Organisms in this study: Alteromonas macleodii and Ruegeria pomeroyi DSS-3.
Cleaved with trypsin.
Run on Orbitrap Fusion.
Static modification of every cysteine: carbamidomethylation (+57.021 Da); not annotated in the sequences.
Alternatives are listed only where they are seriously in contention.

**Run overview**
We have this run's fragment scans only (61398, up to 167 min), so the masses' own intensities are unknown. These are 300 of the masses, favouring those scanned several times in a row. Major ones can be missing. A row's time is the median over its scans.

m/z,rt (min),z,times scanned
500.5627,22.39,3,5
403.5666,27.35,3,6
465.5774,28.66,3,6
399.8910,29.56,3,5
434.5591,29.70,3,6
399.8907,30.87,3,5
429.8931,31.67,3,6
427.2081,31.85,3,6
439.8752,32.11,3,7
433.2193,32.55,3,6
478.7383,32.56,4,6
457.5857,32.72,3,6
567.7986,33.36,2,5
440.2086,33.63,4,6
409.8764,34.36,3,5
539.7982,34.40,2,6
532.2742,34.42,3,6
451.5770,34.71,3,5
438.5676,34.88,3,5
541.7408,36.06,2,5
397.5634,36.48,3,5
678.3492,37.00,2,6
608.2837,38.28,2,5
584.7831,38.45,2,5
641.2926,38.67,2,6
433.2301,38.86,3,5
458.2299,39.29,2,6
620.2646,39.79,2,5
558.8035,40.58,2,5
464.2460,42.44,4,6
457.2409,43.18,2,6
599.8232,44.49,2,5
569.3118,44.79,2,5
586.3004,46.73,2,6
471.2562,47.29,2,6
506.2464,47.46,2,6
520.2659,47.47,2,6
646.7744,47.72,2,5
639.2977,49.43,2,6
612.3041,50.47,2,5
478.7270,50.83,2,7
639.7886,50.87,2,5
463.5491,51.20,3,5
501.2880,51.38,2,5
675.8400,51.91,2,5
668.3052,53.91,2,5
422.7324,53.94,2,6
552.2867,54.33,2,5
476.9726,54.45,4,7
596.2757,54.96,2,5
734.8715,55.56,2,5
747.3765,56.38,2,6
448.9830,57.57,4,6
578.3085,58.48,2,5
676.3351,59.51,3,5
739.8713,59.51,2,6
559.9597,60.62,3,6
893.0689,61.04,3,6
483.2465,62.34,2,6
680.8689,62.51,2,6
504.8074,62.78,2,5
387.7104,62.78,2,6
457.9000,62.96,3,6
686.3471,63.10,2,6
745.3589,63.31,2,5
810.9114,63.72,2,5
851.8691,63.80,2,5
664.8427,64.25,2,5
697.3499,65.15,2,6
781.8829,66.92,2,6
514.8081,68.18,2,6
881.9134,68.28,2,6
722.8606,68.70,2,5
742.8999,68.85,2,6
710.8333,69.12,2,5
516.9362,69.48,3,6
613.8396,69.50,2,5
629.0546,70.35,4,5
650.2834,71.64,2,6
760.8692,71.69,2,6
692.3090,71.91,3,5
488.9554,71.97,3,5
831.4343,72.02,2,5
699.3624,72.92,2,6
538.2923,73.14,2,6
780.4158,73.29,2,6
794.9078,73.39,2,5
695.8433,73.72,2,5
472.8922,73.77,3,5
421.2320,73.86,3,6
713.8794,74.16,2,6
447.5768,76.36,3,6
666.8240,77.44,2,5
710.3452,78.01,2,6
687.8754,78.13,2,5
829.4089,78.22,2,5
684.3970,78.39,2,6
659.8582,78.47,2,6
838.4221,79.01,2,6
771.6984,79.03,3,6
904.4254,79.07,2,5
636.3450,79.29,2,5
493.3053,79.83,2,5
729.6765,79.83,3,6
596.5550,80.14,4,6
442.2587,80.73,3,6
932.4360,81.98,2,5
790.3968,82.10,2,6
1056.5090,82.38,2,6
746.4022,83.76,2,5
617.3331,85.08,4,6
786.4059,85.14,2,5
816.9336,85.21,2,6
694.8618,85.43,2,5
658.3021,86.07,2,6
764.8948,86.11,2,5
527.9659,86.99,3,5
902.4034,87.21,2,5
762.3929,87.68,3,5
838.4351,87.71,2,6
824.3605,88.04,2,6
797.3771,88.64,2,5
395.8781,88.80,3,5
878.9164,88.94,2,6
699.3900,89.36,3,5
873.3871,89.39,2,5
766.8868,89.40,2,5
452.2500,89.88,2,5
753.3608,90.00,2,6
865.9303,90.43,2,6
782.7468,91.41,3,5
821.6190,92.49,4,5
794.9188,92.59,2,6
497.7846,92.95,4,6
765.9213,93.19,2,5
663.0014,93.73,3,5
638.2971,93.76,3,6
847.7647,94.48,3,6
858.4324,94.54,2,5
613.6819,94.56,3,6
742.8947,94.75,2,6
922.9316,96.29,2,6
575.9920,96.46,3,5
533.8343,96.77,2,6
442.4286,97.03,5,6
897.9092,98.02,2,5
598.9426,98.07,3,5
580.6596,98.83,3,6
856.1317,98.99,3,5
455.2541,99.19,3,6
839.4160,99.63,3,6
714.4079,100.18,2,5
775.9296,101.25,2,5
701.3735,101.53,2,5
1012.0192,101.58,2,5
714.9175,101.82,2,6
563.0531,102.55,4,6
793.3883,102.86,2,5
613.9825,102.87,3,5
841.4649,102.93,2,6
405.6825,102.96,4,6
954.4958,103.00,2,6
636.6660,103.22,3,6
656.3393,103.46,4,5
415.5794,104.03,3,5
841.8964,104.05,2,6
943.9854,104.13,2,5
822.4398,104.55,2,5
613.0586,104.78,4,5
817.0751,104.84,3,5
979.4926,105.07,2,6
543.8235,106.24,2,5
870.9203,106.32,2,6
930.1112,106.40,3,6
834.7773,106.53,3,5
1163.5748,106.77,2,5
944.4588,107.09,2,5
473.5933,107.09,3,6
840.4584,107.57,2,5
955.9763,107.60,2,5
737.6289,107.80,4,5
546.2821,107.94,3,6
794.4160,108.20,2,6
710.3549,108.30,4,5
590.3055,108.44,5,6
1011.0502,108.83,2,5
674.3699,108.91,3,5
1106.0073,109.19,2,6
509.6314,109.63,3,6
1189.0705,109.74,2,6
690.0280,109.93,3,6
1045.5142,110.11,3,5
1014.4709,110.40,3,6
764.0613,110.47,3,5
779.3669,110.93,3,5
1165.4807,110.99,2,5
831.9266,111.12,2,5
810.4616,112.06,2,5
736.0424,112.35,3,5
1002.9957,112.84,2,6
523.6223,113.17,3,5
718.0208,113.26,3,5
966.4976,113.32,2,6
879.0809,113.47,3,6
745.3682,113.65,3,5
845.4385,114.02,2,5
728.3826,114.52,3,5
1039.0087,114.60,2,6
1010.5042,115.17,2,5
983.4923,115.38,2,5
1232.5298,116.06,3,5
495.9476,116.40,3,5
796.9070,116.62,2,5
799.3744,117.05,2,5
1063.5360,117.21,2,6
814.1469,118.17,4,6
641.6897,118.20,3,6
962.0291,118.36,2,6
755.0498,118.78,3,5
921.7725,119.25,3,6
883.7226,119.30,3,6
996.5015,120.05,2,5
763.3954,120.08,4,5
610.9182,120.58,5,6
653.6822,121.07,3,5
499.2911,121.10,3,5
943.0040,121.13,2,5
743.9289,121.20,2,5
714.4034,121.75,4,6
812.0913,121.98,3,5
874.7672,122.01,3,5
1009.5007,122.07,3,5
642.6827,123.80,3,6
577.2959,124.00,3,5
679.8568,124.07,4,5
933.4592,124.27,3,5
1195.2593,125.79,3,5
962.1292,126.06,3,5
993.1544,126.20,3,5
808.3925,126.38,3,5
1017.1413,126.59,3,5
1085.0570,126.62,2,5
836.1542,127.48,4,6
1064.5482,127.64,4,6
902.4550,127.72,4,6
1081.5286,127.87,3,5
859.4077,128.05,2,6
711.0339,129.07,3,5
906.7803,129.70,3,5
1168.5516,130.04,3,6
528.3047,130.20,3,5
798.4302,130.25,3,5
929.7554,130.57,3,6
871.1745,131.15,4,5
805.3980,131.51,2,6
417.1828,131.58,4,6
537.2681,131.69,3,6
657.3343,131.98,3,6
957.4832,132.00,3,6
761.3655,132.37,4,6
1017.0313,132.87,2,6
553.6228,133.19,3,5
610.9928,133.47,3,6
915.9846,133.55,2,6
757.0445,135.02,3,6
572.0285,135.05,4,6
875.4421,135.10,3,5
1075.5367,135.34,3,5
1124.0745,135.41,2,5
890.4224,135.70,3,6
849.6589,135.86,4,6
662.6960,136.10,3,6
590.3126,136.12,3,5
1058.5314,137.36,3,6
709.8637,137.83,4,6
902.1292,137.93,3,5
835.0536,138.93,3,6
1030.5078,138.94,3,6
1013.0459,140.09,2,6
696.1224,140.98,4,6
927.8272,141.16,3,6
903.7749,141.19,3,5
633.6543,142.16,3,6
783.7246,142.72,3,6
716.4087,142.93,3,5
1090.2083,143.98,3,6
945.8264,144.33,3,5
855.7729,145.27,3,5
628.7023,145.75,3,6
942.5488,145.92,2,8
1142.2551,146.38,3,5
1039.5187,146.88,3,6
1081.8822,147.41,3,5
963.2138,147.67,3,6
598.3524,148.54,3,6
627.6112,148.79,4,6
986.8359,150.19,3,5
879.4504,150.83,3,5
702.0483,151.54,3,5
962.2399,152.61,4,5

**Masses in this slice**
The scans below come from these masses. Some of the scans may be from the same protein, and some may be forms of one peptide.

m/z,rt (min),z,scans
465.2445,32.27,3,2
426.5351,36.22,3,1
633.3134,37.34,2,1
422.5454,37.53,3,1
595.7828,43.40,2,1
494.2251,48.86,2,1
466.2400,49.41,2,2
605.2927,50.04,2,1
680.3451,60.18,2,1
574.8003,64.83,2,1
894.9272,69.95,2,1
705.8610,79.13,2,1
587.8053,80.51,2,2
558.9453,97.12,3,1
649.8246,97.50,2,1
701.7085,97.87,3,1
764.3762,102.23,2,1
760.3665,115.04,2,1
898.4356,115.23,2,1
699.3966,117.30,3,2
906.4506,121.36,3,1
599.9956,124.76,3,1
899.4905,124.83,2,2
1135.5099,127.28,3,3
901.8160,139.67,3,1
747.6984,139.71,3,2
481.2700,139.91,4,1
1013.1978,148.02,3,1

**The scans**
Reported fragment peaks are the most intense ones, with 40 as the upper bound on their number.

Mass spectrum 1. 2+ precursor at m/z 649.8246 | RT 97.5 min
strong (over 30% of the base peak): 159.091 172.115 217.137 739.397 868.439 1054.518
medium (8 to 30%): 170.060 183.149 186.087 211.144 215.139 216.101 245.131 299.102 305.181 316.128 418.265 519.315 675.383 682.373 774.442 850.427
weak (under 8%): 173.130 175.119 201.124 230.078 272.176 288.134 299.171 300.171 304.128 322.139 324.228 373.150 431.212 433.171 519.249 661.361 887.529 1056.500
Proposed peptide: MLWEGYTISAK
Posterior probability: 0.99
From: Transglycosylase, Slt family (SPO3555, Q5LMK8)
Assigned peaks: 159.09 -> Imm-W, 201.12 -> y(2)-NH3, 215.14 -> internal TI, 217.14 -> a(2), 245.13 -> b(2), 272.18 -> internal LW-CO, 288.13 -> internal WE-CO, 300.17 -> internal LW, 304.13 -> internal GYT-H2O, 305.18 -> y(3), 316.13 -> internal WE, 322.14 -> internal GYT, 373.15 -> internal WEG, 418.27 -> y(4), 431.21 -> b(3), 519.25 -> y(9)-NH3++, 519.32 -> y(5), 682.37 -> y(6), 739.40 -> y(7), 850.43 -> y(8)-H2O, 868.44 -> y(8), 1054.52 -> y(9)

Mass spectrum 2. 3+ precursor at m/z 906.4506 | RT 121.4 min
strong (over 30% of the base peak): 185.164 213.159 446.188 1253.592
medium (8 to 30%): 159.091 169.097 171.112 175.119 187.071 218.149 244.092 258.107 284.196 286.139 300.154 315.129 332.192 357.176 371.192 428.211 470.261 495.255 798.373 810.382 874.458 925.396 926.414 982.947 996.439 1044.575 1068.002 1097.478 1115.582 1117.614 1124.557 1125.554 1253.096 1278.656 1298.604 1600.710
Proposed peptide: LVADALGILGGHSTDSLTADWEYNAK
Posterior probability: 0.99
From: Transglycosylase, Slt family (SPO3555, Q5LMK8)
Assigned peaks: 159.09 -> Imm-W, 171.11 -> internal VA, 185.16 -> a(2), 187.07 -> internal AD, 213.16 -> b(2), 218.15 -> y(2), 258.11 -> internal ADA, 284.20 -> b(3), 286.14 -> internal VAD, 300.15 -> internal DAL, 332.19 -> y(3), 357.18 -> internal VADA, 371.19 -> internal ADAL, 470.26 -> b(5), 495.26 -> y(4), 810.38 -> y(6), 925.40 -> y(7), 926.41 -> y(17)++, 982.95 -> y(18)++, 996.44 -> y(8), 1068.00 -> y(20)++, 1097.48 -> y(9), 1124.56 -> y(21)++, 1253.10 -> y(24)++, 1253.59 -> y(24)++ isotope, 1600.71 -> y(14)

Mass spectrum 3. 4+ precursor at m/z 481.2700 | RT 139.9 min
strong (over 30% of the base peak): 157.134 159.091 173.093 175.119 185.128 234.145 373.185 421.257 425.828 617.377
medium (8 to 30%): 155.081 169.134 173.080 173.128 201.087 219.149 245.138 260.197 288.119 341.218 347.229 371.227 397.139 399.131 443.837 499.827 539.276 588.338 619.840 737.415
Proposed peptide: no peptide assigned

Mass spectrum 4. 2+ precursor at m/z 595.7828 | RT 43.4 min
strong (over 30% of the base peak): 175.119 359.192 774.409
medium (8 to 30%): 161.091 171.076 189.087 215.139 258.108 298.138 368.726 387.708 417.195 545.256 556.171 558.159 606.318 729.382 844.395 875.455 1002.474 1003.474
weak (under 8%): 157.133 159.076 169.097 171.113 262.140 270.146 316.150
Proposed peptide: STSADALGEPDK
Posterior probability: 0.99
From: Transglycosylase, Slt family (SPO3555, Q5LMK8)
Assigned peaks: 159.08 -> internal SA, 161.09 -> a(2), 171.08 -> b(2)-H2O, 171.11 -> internal LG, 189.09 -> b(2), 258.11 -> b(3)-H2O, 262.14 -> y(2), 359.19 -> y(3), 545.26 -> y(5), 729.38 -> y(7), 1002.47 -> y(10), 1003.47 -> y(10) isotope
Likely co-fragmented peptide: DSITPATTGATR (2+), giving 175.12 -> y(1), 316.15 -> b(3), 417.20 -> b(4), 606.32 -> y(6), 774.41 -> y(8), 875.46 -> y(9)

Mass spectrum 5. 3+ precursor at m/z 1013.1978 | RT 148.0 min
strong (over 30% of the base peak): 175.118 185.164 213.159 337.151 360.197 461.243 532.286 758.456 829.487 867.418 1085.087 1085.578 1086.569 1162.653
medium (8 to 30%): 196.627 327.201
Proposed peptide: VLEFYSGAPPQTAEGVLNYAVALLATGQR via the M+2 peak
Posterior probability: 0.60
Other possibilities: VLEFYSGAPPQTAEGVLN[Deamidated]YAVALLATGQR via the M+1 peak 0.25; other 0.15
A deamidated peptide is hard to tell from a heavier isotope of the unmodified one.
From: Transglycosylase, Slt family (SPO3555, Q5LMK8)
Assigned peaks for the first candidate: 175.12 -> y(1), 185.16 -> a(2), 213.16 -> b(2), 327.20 -> internal VLN, 360.20 -> y(3), 461.24 -> y(4), 532.29 -> y(5), 758.46 -> y(7), 829.49 -> y(8), 867.42 -> b(8), 1085.09 -> y(21)++, 1162.65 -> y(11)

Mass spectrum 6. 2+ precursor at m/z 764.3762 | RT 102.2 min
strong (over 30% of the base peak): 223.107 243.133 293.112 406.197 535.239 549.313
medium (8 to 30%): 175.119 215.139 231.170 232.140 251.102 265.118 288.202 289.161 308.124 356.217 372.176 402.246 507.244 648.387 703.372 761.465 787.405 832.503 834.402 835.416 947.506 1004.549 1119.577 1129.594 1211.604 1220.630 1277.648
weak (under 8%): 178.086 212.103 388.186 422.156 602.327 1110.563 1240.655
Proposed peptide: SYGTDGDALVFLNR
Posterior probability: 0.99
From: Transglycosylase, Slt family (SPO3555, Q5LMK8)
Assigned peaks: 175.12 -> y(1), 223.11 -> a(2), 251.10 -> b(2), 289.16 -> y(2), 308.12 -> b(3), 402.25 -> y(3), 549.31 -> y(4), 648.39 -> y(5), 761.47 -> y(6), 832.50 -> y(7), 1004.55 -> y(9), 1119.58 -> y(10), 1220.63 -> y(11), 1277.65 -> y(12)

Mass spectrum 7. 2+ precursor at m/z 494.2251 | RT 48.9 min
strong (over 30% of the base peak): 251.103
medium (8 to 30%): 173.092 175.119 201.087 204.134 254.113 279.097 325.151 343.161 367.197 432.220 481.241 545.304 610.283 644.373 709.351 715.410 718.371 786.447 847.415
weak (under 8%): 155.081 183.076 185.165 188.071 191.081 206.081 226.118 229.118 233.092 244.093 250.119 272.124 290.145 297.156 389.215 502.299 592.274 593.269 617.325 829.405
Proposed peptide: DYVENYGK
Posterior probability: 0.99
From: Transglycosylase, Slt family (SPO3555, Q5LMK8)
Assigned peaks: 204.13 -> y(2), 229.12 -> internal VE, 244.09 -> internal EN, 251.10 -> a(2), 279.10 -> b(2), 367.20 -> y(3), 481.24 -> y(4), 592.27 -> y(5)-H2O, 610.28 -> y(5), 709.35 -> y(6)
Likely co-fragmented peptide: EAAAVLQER (2+), giving 175.12 -> y(1), 201.09 -> b(2), 272.12 -> b(3), 343.16 -> b(4), 432.22 -> y(3), 545.30 -> y(4), 644.37 -> y(5), 715.41 -> y(6), 786.45 -> y(7)

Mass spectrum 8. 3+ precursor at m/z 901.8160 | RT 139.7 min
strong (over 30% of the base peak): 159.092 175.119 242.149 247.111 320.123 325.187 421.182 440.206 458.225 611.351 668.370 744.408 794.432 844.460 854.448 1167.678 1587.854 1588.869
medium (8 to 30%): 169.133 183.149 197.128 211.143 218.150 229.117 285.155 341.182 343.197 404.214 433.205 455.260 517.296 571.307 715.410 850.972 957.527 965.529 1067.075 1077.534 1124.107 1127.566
Proposed peptide: AGLTDLGFDLLPGEHPIIPVMLGEAK
Posterior probability: 0.90
From: 2-amino-3-ketobutyrate coenzyme A ligase (kbl, Q5LN52)
Assigned peaks: 169.13 -> internal PV-CO, 183.15 -> internal LP-CO, 197.13 -> internal PV, 211.14 -> internal LP, 218.15 -> y(2), 229.12 -> internal DL, 242.15 -> b(3), 320.12 -> internal GFD, 325.19 -> b(4)-H2O, 343.20 -> b(4), 404.21 -> y(4), 421.18 -> internal PGEH, 433.21 -> internal DLGF, 458.23 -> b(5), 517.30 -> y(5), 571.31 -> b(6), 794.43 -> y(15)++, 844.46 -> y(8), 850.97 -> y(16)++, 1067.08 -> y(20)++, 1167.68 -> y(11), 1587.85 -> y(15), 1588.87 -> y(15) isotope
Likely co-fragmented peptide: AGGVVALFPSGVVMSSDSWWGPPIER (3+), giving 175.12 -> y(1), 285.16 -> b(4), 455.26 -> b(6), 611.35 -> y(5), 668.37 -> y(6), 715.41 -> b(8), 854.45 -> y(7), 1127.57 -> y(9)

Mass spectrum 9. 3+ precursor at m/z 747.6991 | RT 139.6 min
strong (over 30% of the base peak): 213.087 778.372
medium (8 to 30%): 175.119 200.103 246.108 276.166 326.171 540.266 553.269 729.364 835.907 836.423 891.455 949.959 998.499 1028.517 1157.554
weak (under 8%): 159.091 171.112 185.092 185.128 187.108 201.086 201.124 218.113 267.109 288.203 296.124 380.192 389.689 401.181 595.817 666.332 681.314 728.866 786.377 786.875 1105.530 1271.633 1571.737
Proposed peptide: SGTPDIVDWIEHIPFEETR
Posterior probability: 0.99
From: Transglycosylase, Slt family (SPO3555, Q5LMK8)
Assigned peaks: 159.09 -> Imm-W, 175.12 -> y(1), 185.09 -> internal PD-CO, 213.09 -> internal PD, 218.11 -> a(3), 246.11 -> b(3), 267.11 -> internal EH, 276.17 -> y(2), 326.17 -> internal PDI, 380.19 -> internal IEH, 389.69 -> y(6)++, 401.18 -> internal VDW, 540.27 -> internal PDIVD, 681.31 -> y(5), 728.87 -> y(11)++, 778.37 -> y(6), 786.38 -> y(12)++, 786.88 -> y(12)++ isotope, 835.91 -> y(13)++, 891.46 -> y(7), 949.96 -> y(15)++, 998.50 -> y(16)++, 1028.52 -> y(8), 1157.55 -> y(9), 1571.74 -> y(12)

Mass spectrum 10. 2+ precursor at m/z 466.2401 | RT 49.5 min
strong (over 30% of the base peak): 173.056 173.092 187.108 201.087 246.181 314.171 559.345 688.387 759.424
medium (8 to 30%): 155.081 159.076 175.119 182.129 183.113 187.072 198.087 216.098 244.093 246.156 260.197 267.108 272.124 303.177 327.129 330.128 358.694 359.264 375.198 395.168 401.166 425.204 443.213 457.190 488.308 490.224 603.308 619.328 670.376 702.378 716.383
Proposed peptide: GDAEAELVK
Posterior probability: 0.99
From: Transglycosylase, Slt family (SPO3555, Q5LMK8)
Assigned peaks: 173.06 -> b(2), 216.10 -> a(3), 244.09 -> b(3), 246.18 -> y(2), 272.12 -> internal AEA, 314.17 -> internal AEL, 330.13 -> internal EAE, 359.26 -> y(3), 401.17 -> internal AEAE, 443.21 -> internal EAEL, 488.31 -> y(4), 559.35 -> y(5), 670.38 -> y(6)-H2O, 688.39 -> y(6), 759.42 -> y(7)
Likely co-fragmented peptide: QVVLDEAR (2+), giving 175.12 -> y(1), 246.16 -> y(2), 375.20 -> y(3), 490.22 -> y(4), 603.31 -> y(5), 702.38 -> y(6)

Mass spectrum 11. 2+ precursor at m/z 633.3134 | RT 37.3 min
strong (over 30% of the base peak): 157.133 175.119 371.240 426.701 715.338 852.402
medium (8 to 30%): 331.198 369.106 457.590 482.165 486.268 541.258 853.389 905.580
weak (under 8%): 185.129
Proposed peptide: ALTQHGGDDPVR
Posterior probability: 0.99
From: Phosphate regulon transcriptional regulatory protein PhoB (phoB, Q5LS17)
Assigned peaks: 157.13 -> a(2), 175.12 -> y(1), 185.13 -> b(2), 371.24 -> y(3), 426.70 -> y(8)++, 486.27 -> y(4), 541.26 -> y(10)++, 715.34 -> y(7), 852.40 -> y(8)

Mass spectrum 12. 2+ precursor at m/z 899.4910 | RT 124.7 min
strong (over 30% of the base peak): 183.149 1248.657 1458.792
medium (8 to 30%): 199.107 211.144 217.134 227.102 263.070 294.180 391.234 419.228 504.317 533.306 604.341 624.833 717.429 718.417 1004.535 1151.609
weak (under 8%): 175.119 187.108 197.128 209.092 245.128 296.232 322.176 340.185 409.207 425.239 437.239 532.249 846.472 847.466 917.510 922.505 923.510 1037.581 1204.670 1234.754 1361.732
Proposed peptide: EPLPLPFSAELAGSTLR
Posterior probability: 0.99
From: Transglycosylase, Slt family (SPO3555, Q5LMK8)
Assigned peaks: 175.12 -> y(1), 183.15 -> internal PL-CO, 199.11 -> a(2), 209.09 -> b(2)-H2O, 211.14 -> internal PL, 217.13 -> internal PF-CO, 227.10 -> b(2), 245.13 -> internal PF, 322.18 -> b(3)-H2O, 340.19 -> b(3), 419.23 -> b(4)-H2O, 437.24 -> b(4), 533.31 -> y(5), 604.34 -> y(6), 624.83 -> y(12)++, 717.43 -> y(7), 846.47 -> y(8), 917.51 -> y(9), 1004.54 -> y(10), 1151.61 -> y(11), 1248.66 -> y(12), 1361.73 -> y(13), 1458.79 -> y(14)

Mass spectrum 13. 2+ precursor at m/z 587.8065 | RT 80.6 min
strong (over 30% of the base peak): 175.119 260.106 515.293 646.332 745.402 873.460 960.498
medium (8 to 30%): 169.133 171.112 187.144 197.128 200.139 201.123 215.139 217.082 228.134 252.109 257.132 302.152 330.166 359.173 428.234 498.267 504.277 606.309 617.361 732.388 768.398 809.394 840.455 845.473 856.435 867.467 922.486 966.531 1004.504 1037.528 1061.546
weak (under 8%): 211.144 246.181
Proposed peptide: GLMQVMPATAR
Posterior probability: 0.99
From: Transglycosylase, Slt family (SPO3555, Q5LMK8)
Assigned peaks: 171.11 -> b(2), 175.12 -> y(1), 200.14 -> internal QV-CO, 228.13 -> internal QV, 260.11 -> internal MQ, 302.15 -> b(3), 359.17 -> internal MQV, 498.27 -> y(5)-NH3, 515.29 -> y(5), 646.33 -> y(6), 745.40 -> y(7), 856.44 -> y(8)-NH3, 873.46 -> y(8), 1004.50 -> y(9)

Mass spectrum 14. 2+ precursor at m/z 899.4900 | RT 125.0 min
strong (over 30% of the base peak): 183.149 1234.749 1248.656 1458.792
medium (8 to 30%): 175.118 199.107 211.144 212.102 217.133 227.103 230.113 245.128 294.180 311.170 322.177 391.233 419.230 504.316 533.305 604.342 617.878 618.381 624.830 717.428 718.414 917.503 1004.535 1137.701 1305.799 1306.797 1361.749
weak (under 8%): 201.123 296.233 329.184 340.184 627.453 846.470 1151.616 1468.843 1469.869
The same precursor as scan 12 and at about the same time. The peaks in common include scan 12's y(8), y(9), y(10), y(11), y(12), y(12)++, y(13) and y(14).
Proposed peptide: EPLPLPFSAELAGSTLR
Posterior probability: 0.99
From: Transglycosylase, Slt family (SPO3555, Q5LMK8)
Assigned peaks: 175.12 -> y(1), 183.15 -> internal PL-CO, 199.11 -> a(2), 211.14 -> internal PL, 217.13 -> internal PF-CO, 227.10 -> b(2), 245.13 -> internal PF, 322.18 -> b(3)-H2O, 340.18 -> b(3), 419.23 -> b(4)-H2O, 533.31 -> y(5), 604.34 -> y(6), 624.83 -> y(12)++, 717.43 -> y(7), 846.47 -> y(8), 917.50 -> y(9), 1004.54 -> y(10), 1151.62 -> y(11), 1248.66 -> y(12), 1361.75 -> y(13), 1458.79 -> y(14)
Likely co-fragmented peptide: QTVYAPPAGAVDLLLIR (2+), giving 230.11 -> b(2), 329.18 -> b(3), 627.45 -> y(5), 1137.70 -> y(11), 1234.75 -> y(12), 1468.84 -> y(14)

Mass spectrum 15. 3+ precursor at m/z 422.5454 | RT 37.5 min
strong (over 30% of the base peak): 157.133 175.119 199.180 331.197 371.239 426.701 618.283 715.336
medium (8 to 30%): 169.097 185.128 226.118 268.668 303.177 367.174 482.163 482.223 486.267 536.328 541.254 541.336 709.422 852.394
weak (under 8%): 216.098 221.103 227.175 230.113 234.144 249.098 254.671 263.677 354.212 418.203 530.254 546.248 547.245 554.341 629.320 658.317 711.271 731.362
Same neutral mass as scan 11, in a different charge state and at about the same time. Recurring here: scan 11's b(2), y(1), y(3), y(4), y(7), y(8), y(8)++ and y(10)++.
Proposed peptide: ALTQHGGDDPVR
Posterior probability: 0.99
From: Phosphate regulon transcriptional regulatory protein PhoB (phoB, Q5LS17)
Assigned peaks: 157.13 -> a(2), 175.12 -> y(1), 185.13 -> b(2), 230.11 -> internal TQ, 354.21 -> y(3)-NH3, 367.17 -> internal TQH, 371.24 -> y(3), 426.70 -> y(8)++, 486.27 -> y(4), 541.25 -> y(10)++, 658.32 -> y(6), 715.34 -> y(7), 852.39 -> y(8)
Likely co-fragmented peptide: LIAEDGAR (2+), giving 227.18 -> b(2), 303.18 -> y(3), 418.20 -> y(4), 547.25 -> y(5), 618.28 -> y(6), 731.36 -> y(7)

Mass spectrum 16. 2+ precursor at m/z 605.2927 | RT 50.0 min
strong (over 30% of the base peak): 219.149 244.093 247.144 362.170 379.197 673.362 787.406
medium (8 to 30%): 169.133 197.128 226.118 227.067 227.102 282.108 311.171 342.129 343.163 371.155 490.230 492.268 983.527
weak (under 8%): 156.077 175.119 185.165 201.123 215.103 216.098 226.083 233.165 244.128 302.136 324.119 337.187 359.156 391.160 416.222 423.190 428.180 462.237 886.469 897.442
Proposed peptide: no peptide assigned

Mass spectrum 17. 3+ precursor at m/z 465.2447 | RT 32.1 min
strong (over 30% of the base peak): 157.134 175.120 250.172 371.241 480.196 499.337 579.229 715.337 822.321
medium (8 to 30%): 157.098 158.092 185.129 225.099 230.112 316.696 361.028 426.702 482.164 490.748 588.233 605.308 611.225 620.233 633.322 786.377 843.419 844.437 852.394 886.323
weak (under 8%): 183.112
Compared with scan 15, this peptide measures about 128.10 Da heavier. Recurring here: scan 15's y(1), y(3), y(7), y(8) and y(8)++.
Proposed peptide: KALTQHGGDDPVR
Posterior probability: 0.90
From: Phosphate regulon transcriptional regulatory protein PhoB (phoB, Q5LS17)
Assigned peaks: 158.09 -> y(1)-NH3, 175.12 -> y(1), 183.11 -> b(2)-NH3, 371.24 -> y(3), 426.70 -> y(8)++, 633.32 -> y(12)++, 715.34 -> y(7), 852.39 -> y(8)

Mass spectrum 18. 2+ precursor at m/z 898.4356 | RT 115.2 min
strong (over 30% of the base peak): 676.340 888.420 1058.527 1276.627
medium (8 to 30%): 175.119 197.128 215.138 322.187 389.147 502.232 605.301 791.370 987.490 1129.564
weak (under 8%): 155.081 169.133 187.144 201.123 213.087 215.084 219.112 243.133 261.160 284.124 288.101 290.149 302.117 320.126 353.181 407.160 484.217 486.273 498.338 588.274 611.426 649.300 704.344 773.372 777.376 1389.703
Proposed peptide: SSMTLFAAVPDAPGEFR
Posterior probability: 0.99
From: Calpastatin (SPO0017, Q5LWG4)
Assigned peaks: 155.08 -> internal PG, 169.13 -> internal VP-CO, 175.12 -> y(1), 187.14 -> internal TL-CO, 197.13 -> internal VP, 213.09 -> internal PD, 215.14 -> internal TL, 219.11 -> internal FA, 261.16 -> internal LF, 284.12 -> internal PDA, 288.10 -> b(3)-H2O, 290.15 -> internal FAA, 302.12 -> internal SMT-H2O, 320.13 -> internal SMT, 322.19 -> y(2), 389.15 -> b(4)-H2O, 407.16 -> b(4), 502.23 -> b(5)-H2O, 588.27 -> y(5)-NH3, 605.30 -> y(5), 649.30 -> b(6)-H2O, 676.34 -> y(6), 791.37 -> y(7), 888.42 -> y(8), 987.49 -> y(9), 1058.53 -> y(10), 1129.56 -> y(11), 1276.63 -> y(12), 1389.70 -> y(13)

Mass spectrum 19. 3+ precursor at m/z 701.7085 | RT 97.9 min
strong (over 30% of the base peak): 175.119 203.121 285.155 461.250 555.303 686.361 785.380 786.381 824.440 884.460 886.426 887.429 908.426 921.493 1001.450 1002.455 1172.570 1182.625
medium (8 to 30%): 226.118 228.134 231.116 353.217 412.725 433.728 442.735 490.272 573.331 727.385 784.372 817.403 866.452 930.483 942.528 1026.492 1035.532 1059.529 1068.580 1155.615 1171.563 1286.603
Proposed peptide: IGRPFDPTLANPPATPPWR
Posterior probability: 0.90
From: Transglycosylase, Slt family (SPO3555, Q5LMK8)
Assigned peaks: 175.12 -> y(1), 412.73 -> y(7)++, 433.73 -> b(8)-H2O++, 442.74 -> b(8)++, 461.25 -> y(8)++, 490.27 -> b(9)-H2O++, 555.30 -> y(4), 686.36 -> b(6), 727.39 -> y(6), 824.44 -> y(7), 866.45 -> b(8)-H2O, 884.46 -> b(8), 921.49 -> y(8), 1035.53 -> y(9), 1068.58 -> b(10), 1182.63 -> b(11)

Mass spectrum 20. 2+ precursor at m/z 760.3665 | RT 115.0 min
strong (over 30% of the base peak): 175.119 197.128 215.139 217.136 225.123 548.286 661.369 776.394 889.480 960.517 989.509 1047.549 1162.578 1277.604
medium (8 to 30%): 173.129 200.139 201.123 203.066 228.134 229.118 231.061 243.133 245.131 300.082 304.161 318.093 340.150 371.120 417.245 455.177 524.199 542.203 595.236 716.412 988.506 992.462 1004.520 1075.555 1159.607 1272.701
Proposed peptide: ELDDSAIDLMLER
Posterior probability: 0.99
From: Transglycosylase, Slt family (SPO3555, Q5LMK8)
Assigned peaks: 175.12 -> y(1), 201.12 -> internal LD-CO, 203.07 -> internal DS, 215.14 -> a(2), 217.14 -> internal LM-CO, 225.12 -> b(2)-H2O, 229.12 -> internal LD, 231.06 -> internal DD, 243.13 -> b(2), 245.13 -> internal LM, 300.08 -> internal DDS-H2O, 304.16 -> y(2), 318.09 -> internal DDS, 340.15 -> b(3)-H2O, 417.25 -> y(3), 455.18 -> b(4)-H2O, 542.20 -> b(5)-H2O, 548.29 -> y(4), 661.37 -> y(5), 776.39 -> y(6), 889.48 -> y(7), 960.52 -> y(8), 1047.55 -> y(9), 1162.58 -> y(10), 1277.60 -> y(11)

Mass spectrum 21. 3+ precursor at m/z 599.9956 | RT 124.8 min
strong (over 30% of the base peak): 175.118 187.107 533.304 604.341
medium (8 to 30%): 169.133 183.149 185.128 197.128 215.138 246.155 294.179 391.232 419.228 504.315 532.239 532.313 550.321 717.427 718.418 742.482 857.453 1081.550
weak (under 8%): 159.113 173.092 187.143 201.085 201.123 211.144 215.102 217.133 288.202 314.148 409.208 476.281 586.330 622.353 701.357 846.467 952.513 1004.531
The same neutral mass as scan 14, at another charge and at about the same time. Recurring here: that scan's y(1), y(5), y(6), y(7), y(8) and y(10).
Proposed peptide: EPLPLPFSAELAGSTLR
Posterior probability: 0.99
From: Transglycosylase, Slt family (SPO3555, Q5LMK8)
Assigned peaks: 173.09 -> internal AE-CO, 175.12 -> y(1), 183.15 -> internal PL-CO, 185.13 -> internal LA, 187.14 -> internal TL-CO, 197.13 -> internal TL-H2O, 201.09 -> internal AE, 211.14 -> internal PL, 215.14 -> internal TL, 288.20 -> y(2), 419.23 -> b(4)-H2O, 476.28 -> y(4), 532.24 -> internal PFSAE, 532.31 -> b(5)-H2O, 533.30 -> y(5), 550.32 -> b(5), 586.33 -> y(6)-H2O, 604.34 -> y(6), 717.43 -> y(7), 846.47 -> y(8), 952.51 -> b(9), 1004.53 -> y(10), 1081.55 -> b(10)

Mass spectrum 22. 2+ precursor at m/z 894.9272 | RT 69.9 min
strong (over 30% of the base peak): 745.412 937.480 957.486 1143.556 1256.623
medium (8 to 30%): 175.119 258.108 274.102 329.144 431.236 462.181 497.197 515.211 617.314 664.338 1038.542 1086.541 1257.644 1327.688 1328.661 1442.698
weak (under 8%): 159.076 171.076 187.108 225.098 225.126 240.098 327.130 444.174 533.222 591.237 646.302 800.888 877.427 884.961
Relative to scan 4, the neutral mass is about 598.29 Da heavier. Moved by the same mass: scan 4's y(3) to 957.49 (y(8) here), y(5) to 1143.56 (y(10) here), y(7) to 1327.69 (y(12) here).
Proposed peptide: STSADALGEPDKWGQAR
Posterior probability: 0.99
From: Transglycosylase, Slt family (SPO3555, Q5LMK8)
Assigned peaks: 159.08 -> internal SA, 171.08 -> b(2)-H2O, 175.12 -> y(1), 258.11 -> b(3)-H2O, 274.10 -> internal SAD, 329.14 -> b(4)-H2O, 431.24 -> y(4), 444.17 -> b(5)-H2O, 462.18 -> b(5), 515.21 -> b(6)-H2O, 533.22 -> b(6), 617.31 -> y(5), 646.30 -> b(7), 664.34 -> y(12)++, 745.41 -> y(6), 800.89 -> y(15)++, 957.49 -> y(8), 1086.54 -> y(9), 1143.56 -> y(10), 1256.62 -> y(11), 1327.69 -> y(12), 1442.70 -> y(13)

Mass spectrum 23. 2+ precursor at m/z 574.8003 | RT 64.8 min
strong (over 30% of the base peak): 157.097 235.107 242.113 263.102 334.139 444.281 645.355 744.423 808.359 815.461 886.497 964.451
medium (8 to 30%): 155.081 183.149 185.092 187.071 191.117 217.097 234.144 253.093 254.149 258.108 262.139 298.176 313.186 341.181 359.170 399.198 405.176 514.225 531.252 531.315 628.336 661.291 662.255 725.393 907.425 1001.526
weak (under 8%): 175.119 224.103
Proposed peptide: FDAAVNSPISK
Posterior probability: 0.99
From: Transglycosylase, Slt family (SPO3555, Q5LMK8)
Assigned peaks: 187.07 -> internal DA, 234.14 -> y(2), 235.11 -> a(2), 258.11 -> internal DAA, 263.10 -> b(2), 298.18 -> internal SPI, 334.14 -> b(3), 405.18 -> b(4), 444.28 -> y(4), 531.32 -> y(5), 645.36 -> y(6), 744.42 -> y(7), 815.46 -> y(8), 886.50 -> y(9), 1001.53 -> y(10)
Likely co-fragmented peptide: SPGVFFDHDK (2+), giving 185.09 -> b(2), 242.11 -> b(3), 262.14 -> y(2), 341.18 -> b(4), 399.20 -> y(3), 514.23 -> y(4), 661.29 -> y(5), 808.36 -> y(6), 907.43 -> y(7), 964.45 -> y(8)

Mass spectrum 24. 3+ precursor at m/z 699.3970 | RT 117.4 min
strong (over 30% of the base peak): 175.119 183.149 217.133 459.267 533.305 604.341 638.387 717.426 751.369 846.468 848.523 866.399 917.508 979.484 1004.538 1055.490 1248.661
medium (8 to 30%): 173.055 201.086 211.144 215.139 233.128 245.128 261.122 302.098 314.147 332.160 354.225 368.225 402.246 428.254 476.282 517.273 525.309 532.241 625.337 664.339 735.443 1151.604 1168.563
Relative to scan 12, this peptide measures about 298.20 Da heavier. Recurring here: that scan's y(5), y(6), y(7), y(8), y(9), y(10), y(11) and y(12). Moved by the same mass: that scan's b(2) to 525.31 (b(5) here), b(3) to 638.39 (b(6) here), b(4) to 735.44 (b(7) here).
Proposed peptide: LGKEPLPLPFSAELAGSTLR
Posterior probability: 0.99
From: Transglycosylase, Slt family (SPO3555, Q5LMK8)
Assigned peaks: 175.12 -> y(1), 183.15 -> internal PL-CO, 201.09 -> internal AE, 211.14 -> internal PL, 215.14 -> internal TL, 217.13 -> internal PF-CO, 245.13 -> internal PF, 332.16 -> internal PFS, 368.23 -> b(7)++, 428.25 -> b(4), 476.28 -> y(4), 525.31 -> b(5), 532.24 -> internal PFSAE, 533.31 -> y(5), 604.34 -> y(6), 638.39 -> b(6), 717.43 -> y(7), 735.44 -> b(7), 846.47 -> y(8), 848.52 -> b(8), 917.51 -> y(9), 1004.54 -> y(10), 1151.60 -> y(11), 1248.66 -> y(12)
Likely co-fragmented peptide: LEQGIGSAPYVLDSFDINR (3+), giving 402.25 -> y(3), 517.27 -> y(4), 664.34 -> y(5), 751.37 -> y(6), 866.40 -> y(7), 979.48 -> y(8)

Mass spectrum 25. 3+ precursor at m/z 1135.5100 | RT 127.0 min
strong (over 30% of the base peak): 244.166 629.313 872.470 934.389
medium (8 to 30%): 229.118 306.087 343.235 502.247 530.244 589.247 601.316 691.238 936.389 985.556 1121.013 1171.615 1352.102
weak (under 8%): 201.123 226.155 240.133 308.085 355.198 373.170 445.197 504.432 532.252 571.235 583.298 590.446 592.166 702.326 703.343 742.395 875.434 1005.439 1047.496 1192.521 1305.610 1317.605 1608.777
Proposed peptide: no peptide assigned

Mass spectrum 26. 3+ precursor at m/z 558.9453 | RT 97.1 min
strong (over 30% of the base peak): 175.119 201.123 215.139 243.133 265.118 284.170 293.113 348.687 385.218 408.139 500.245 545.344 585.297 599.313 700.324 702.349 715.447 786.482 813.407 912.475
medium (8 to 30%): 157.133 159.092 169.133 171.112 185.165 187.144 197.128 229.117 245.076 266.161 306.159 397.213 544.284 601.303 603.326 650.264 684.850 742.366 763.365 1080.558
Proposed peptide: LEYEDIVLDAETHK
Posterior probability: 0.99
From: Phosphate regulon transcriptional regulatory protein PhoB (phoB, Q5LS17)
Assigned peaks: 215.14 -> a(2), 243.13 -> b(2), 266.16 -> y(2)-H2O, 284.17 -> y(2), 385.22 -> y(3), 408.14 -> internal YED, 585.30 -> y(5), 650.26 -> b(5), 700.32 -> y(6), 813.41 -> y(7), 912.48 -> y(8)

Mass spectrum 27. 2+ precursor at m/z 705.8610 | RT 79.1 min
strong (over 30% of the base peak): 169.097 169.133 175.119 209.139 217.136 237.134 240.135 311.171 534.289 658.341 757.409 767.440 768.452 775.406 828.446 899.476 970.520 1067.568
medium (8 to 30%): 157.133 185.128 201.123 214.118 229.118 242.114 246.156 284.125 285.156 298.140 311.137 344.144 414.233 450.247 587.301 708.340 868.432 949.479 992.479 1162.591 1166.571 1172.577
Proposed peptide: LDDPAAAVAHFQR
Posterior probability: 0.99
From: Transglycosylase, Slt family (SPO3555, Q5LMK8)
Assigned peaks: 169.10 -> internal PA, 175.12 -> y(1), 201.12 -> a(2), 214.12 -> internal AAA, 229.12 -> b(2), 240.14 -> internal PAA, 284.13 -> internal DPA, 311.17 -> internal PAAA, 344.14 -> b(3), 450.25 -> y(3), 534.29 -> y(10)++, 587.30 -> y(4), 658.34 -> y(5), 757.41 -> y(6), 828.45 -> y(7), 899.48 -> y(8), 970.52 -> y(9), 1067.57 -> y(10)

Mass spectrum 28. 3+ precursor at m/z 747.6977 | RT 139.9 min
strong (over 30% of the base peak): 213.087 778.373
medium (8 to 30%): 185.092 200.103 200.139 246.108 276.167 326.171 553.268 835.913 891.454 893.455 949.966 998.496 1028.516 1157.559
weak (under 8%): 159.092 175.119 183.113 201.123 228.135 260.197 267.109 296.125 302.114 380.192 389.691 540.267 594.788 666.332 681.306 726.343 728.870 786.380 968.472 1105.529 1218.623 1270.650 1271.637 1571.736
The same precursor as scan 9 and at about the same time. Recurring here: scan 9's y(8), y(9), y(11)++, y(12), y(12)++, y(13)++, y(15)++ and y(16)++.
Proposed peptide: SGTPDIVDWIEHIPFEETR
Posterior probability: 0.99
From: Transglycosylase, Slt family (SPO3555, Q5LMK8)
Assigned peaks: 159.09 -> Imm-W, 175.12 -> y(1), 185.09 -> internal PD-CO, 213.09 -> internal PD, 246.11 -> b(3), 267.11 -> internal EH, 276.17 -> y(2), 302.11 -> internal DW, 326.17 -> internal PDI, 380.19 -> internal IEH, 389.69 -> y(6)++, 540.27 -> internal PDIVD, 553.27 -> b(6)-H2O, 726.34 -> internal PDIVDW, 728.87 -> y(11)++, 778.37 -> y(6), 786.38 -> y(12)++, 835.91 -> y(13)++, 891.45 -> y(7), 949.97 -> y(15)++, 998.50 -> y(16)++, 1028.52 -> y(8), 1157.56 -> y(9), 1270.65 -> y(10), 1571.74 -> y(12)

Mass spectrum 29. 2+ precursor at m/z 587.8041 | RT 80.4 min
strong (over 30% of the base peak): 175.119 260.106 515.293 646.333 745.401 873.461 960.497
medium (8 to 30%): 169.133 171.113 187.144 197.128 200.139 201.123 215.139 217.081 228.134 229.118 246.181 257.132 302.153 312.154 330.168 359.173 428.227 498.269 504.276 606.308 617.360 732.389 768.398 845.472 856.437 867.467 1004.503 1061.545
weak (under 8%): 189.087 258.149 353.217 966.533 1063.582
Same precursor as scan 13 and at about the same time. Recurring here: scan 13's b(2), b(3), y(1), y(5), y(6), y(7), y(8) and y(9).
Proposed peptide: GLMQVMPATAR
Posterior probability: 0.99
From: Transglycosylase, Slt family (SPO3555, Q5LMK8)
Assigned peaks: 171.11 -> b(2), 175.12 -> y(1), 200.14 -> internal QV-CO, 228.13 -> internal QV, 258.15 -> y(5)++, 260.11 -> internal MQ, 302.15 -> b(3), 359.17 -> internal MQV, 428.23 -> y(8)-H2O++, 498.27 -> y(5)-NH3, 515.29 -> y(5), 646.33 -> y(6), 745.40 -> y(7), 856.44 -> y(8)-NH3, 873.46 -> y(8), 1004.50 -> y(9)

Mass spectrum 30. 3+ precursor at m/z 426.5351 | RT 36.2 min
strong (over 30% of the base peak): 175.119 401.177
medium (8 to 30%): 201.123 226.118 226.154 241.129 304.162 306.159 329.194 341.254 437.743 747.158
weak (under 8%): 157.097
Proposed peptide: unidentified

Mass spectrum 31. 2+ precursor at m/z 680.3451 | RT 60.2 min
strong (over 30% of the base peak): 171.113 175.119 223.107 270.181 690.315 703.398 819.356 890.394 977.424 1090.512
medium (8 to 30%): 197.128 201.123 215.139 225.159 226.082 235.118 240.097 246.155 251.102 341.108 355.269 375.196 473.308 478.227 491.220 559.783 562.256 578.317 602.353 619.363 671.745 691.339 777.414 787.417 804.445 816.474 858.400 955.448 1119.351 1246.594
Proposed peptide: IGVISAEQASNDR
Posterior probability: 0.99
From: Transcriptional regulator, LacI family (hpsR, Q5LVV5)
Assigned peaks: 171.11 -> b(2), 175.12 -> y(1), 201.12 -> internal IS, 270.18 -> b(3), 491.22 -> y(4), 562.26 -> y(5), 690.32 -> y(6), 819.36 -> y(7), 890.39 -> y(8), 977.42 -> y(9), 1090.51 -> y(10), 1246.59 -> y(12)

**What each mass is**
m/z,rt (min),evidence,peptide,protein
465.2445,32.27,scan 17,KALTQHGGDDPVR,phoB
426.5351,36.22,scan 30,no label,-
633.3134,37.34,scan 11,ALTQHGGDDPVR,phoB
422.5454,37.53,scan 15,ALTQHGGDDPVR,phoB
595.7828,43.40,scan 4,STSADALGEPDK,"Transglycosylase, Slt family (Q5LMK8)"
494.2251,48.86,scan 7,DYVENYGK,"Transglycosylase, Slt family (Q5LMK8)"
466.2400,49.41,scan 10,GDAEAELVK,"Transglycosylase, Slt family (Q5LMK8)"
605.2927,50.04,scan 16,no label,-
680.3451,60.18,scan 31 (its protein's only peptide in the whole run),IGVISAEQASNDR,hpsR (rests on one peptide)
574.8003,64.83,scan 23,FDAAVNSPISK,"Transglycosylase, Slt family (Q5LMK8)"
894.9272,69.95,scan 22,STSADALGEPDKWGQAR,"Transglycosylase, Slt family (Q5LMK8)"
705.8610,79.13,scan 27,LDDPAAAVAHFQR,"Transglycosylase, Slt family (Q5LMK8)"
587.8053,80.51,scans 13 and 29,GLMQVMPATAR,"Transglycosylase, Slt family (Q5LMK8)"
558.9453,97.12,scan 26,LEYEDIVLDAETHK,phoB
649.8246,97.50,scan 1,MLWEGYTISAK,"Transglycosylase, Slt family (Q5LMK8)"
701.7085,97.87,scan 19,IGRPFDPTLANPPATPPWR,"Transglycosylase, Slt family (Q5LMK8)"
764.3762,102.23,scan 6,SYGTDGDALVFLNR,"Transglycosylase, Slt family (Q5LMK8)"
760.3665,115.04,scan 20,ELDDSAIDLMLER,"Transglycosylase, Slt family (Q5LMK8)"
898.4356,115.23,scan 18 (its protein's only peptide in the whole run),SSMTLFAAVPDAPGEFR,Calpastatin (Q5LWG4) (rests on one peptide)
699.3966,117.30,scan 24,LGKEPLPLPFSAELAGSTLR,"Transglycosylase, Slt family (Q5LMK8)"
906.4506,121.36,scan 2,LVADALGILGGHSTDSLTADWEYNAK,"Transglycosylase, Slt family (Q5LMK8)"
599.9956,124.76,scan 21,EPLPLPFSAELAGSTLR,"Transglycosylase, Slt family (Q5LMK8)"
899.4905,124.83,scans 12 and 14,EPLPLPFSAELAGSTLR,"Transglycosylase, Slt family (Q5LMK8)"
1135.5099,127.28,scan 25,no label,-
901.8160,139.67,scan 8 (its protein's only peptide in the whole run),AGLTDLGFDLLPGEHPIIPVMLGEAK,kbl (rests on one peptide)
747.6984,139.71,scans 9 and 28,SGTPDIVDWIEHIPFEETR,"Transglycosylase, Slt family (Q5LMK8)"
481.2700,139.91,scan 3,no label,-
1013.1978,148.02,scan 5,VLEFYSGAPPQTAEGVLNYAVALLATGQR via the M+2 peak (uncertain),"Transglycosylase, Slt family (Q5LMK8)"

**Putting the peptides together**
- Scans 1, 2, 4, 5, 6, 7, 9, 10, 12, 13, 14, 19, 20, 21, 22, 23, 24, 27, 28 and 29: 16 peptides of Transglycosylase, Slt family (SPO3555, Q5LMK8). These scans cover residues 76-89, 115-152, 166-173, 186-196, 252-281, 329-352, 395-413, 528-564, 607-625 and 642-661 of its 668 residues.
- Scans 11, 15, 17 and 26: 3 peptides of Phosphate regulon transcriptional regulatory protein PhoB (phoB, Q5LS17). These scans cover residues 135-148 and 207-219 of its 229 residues.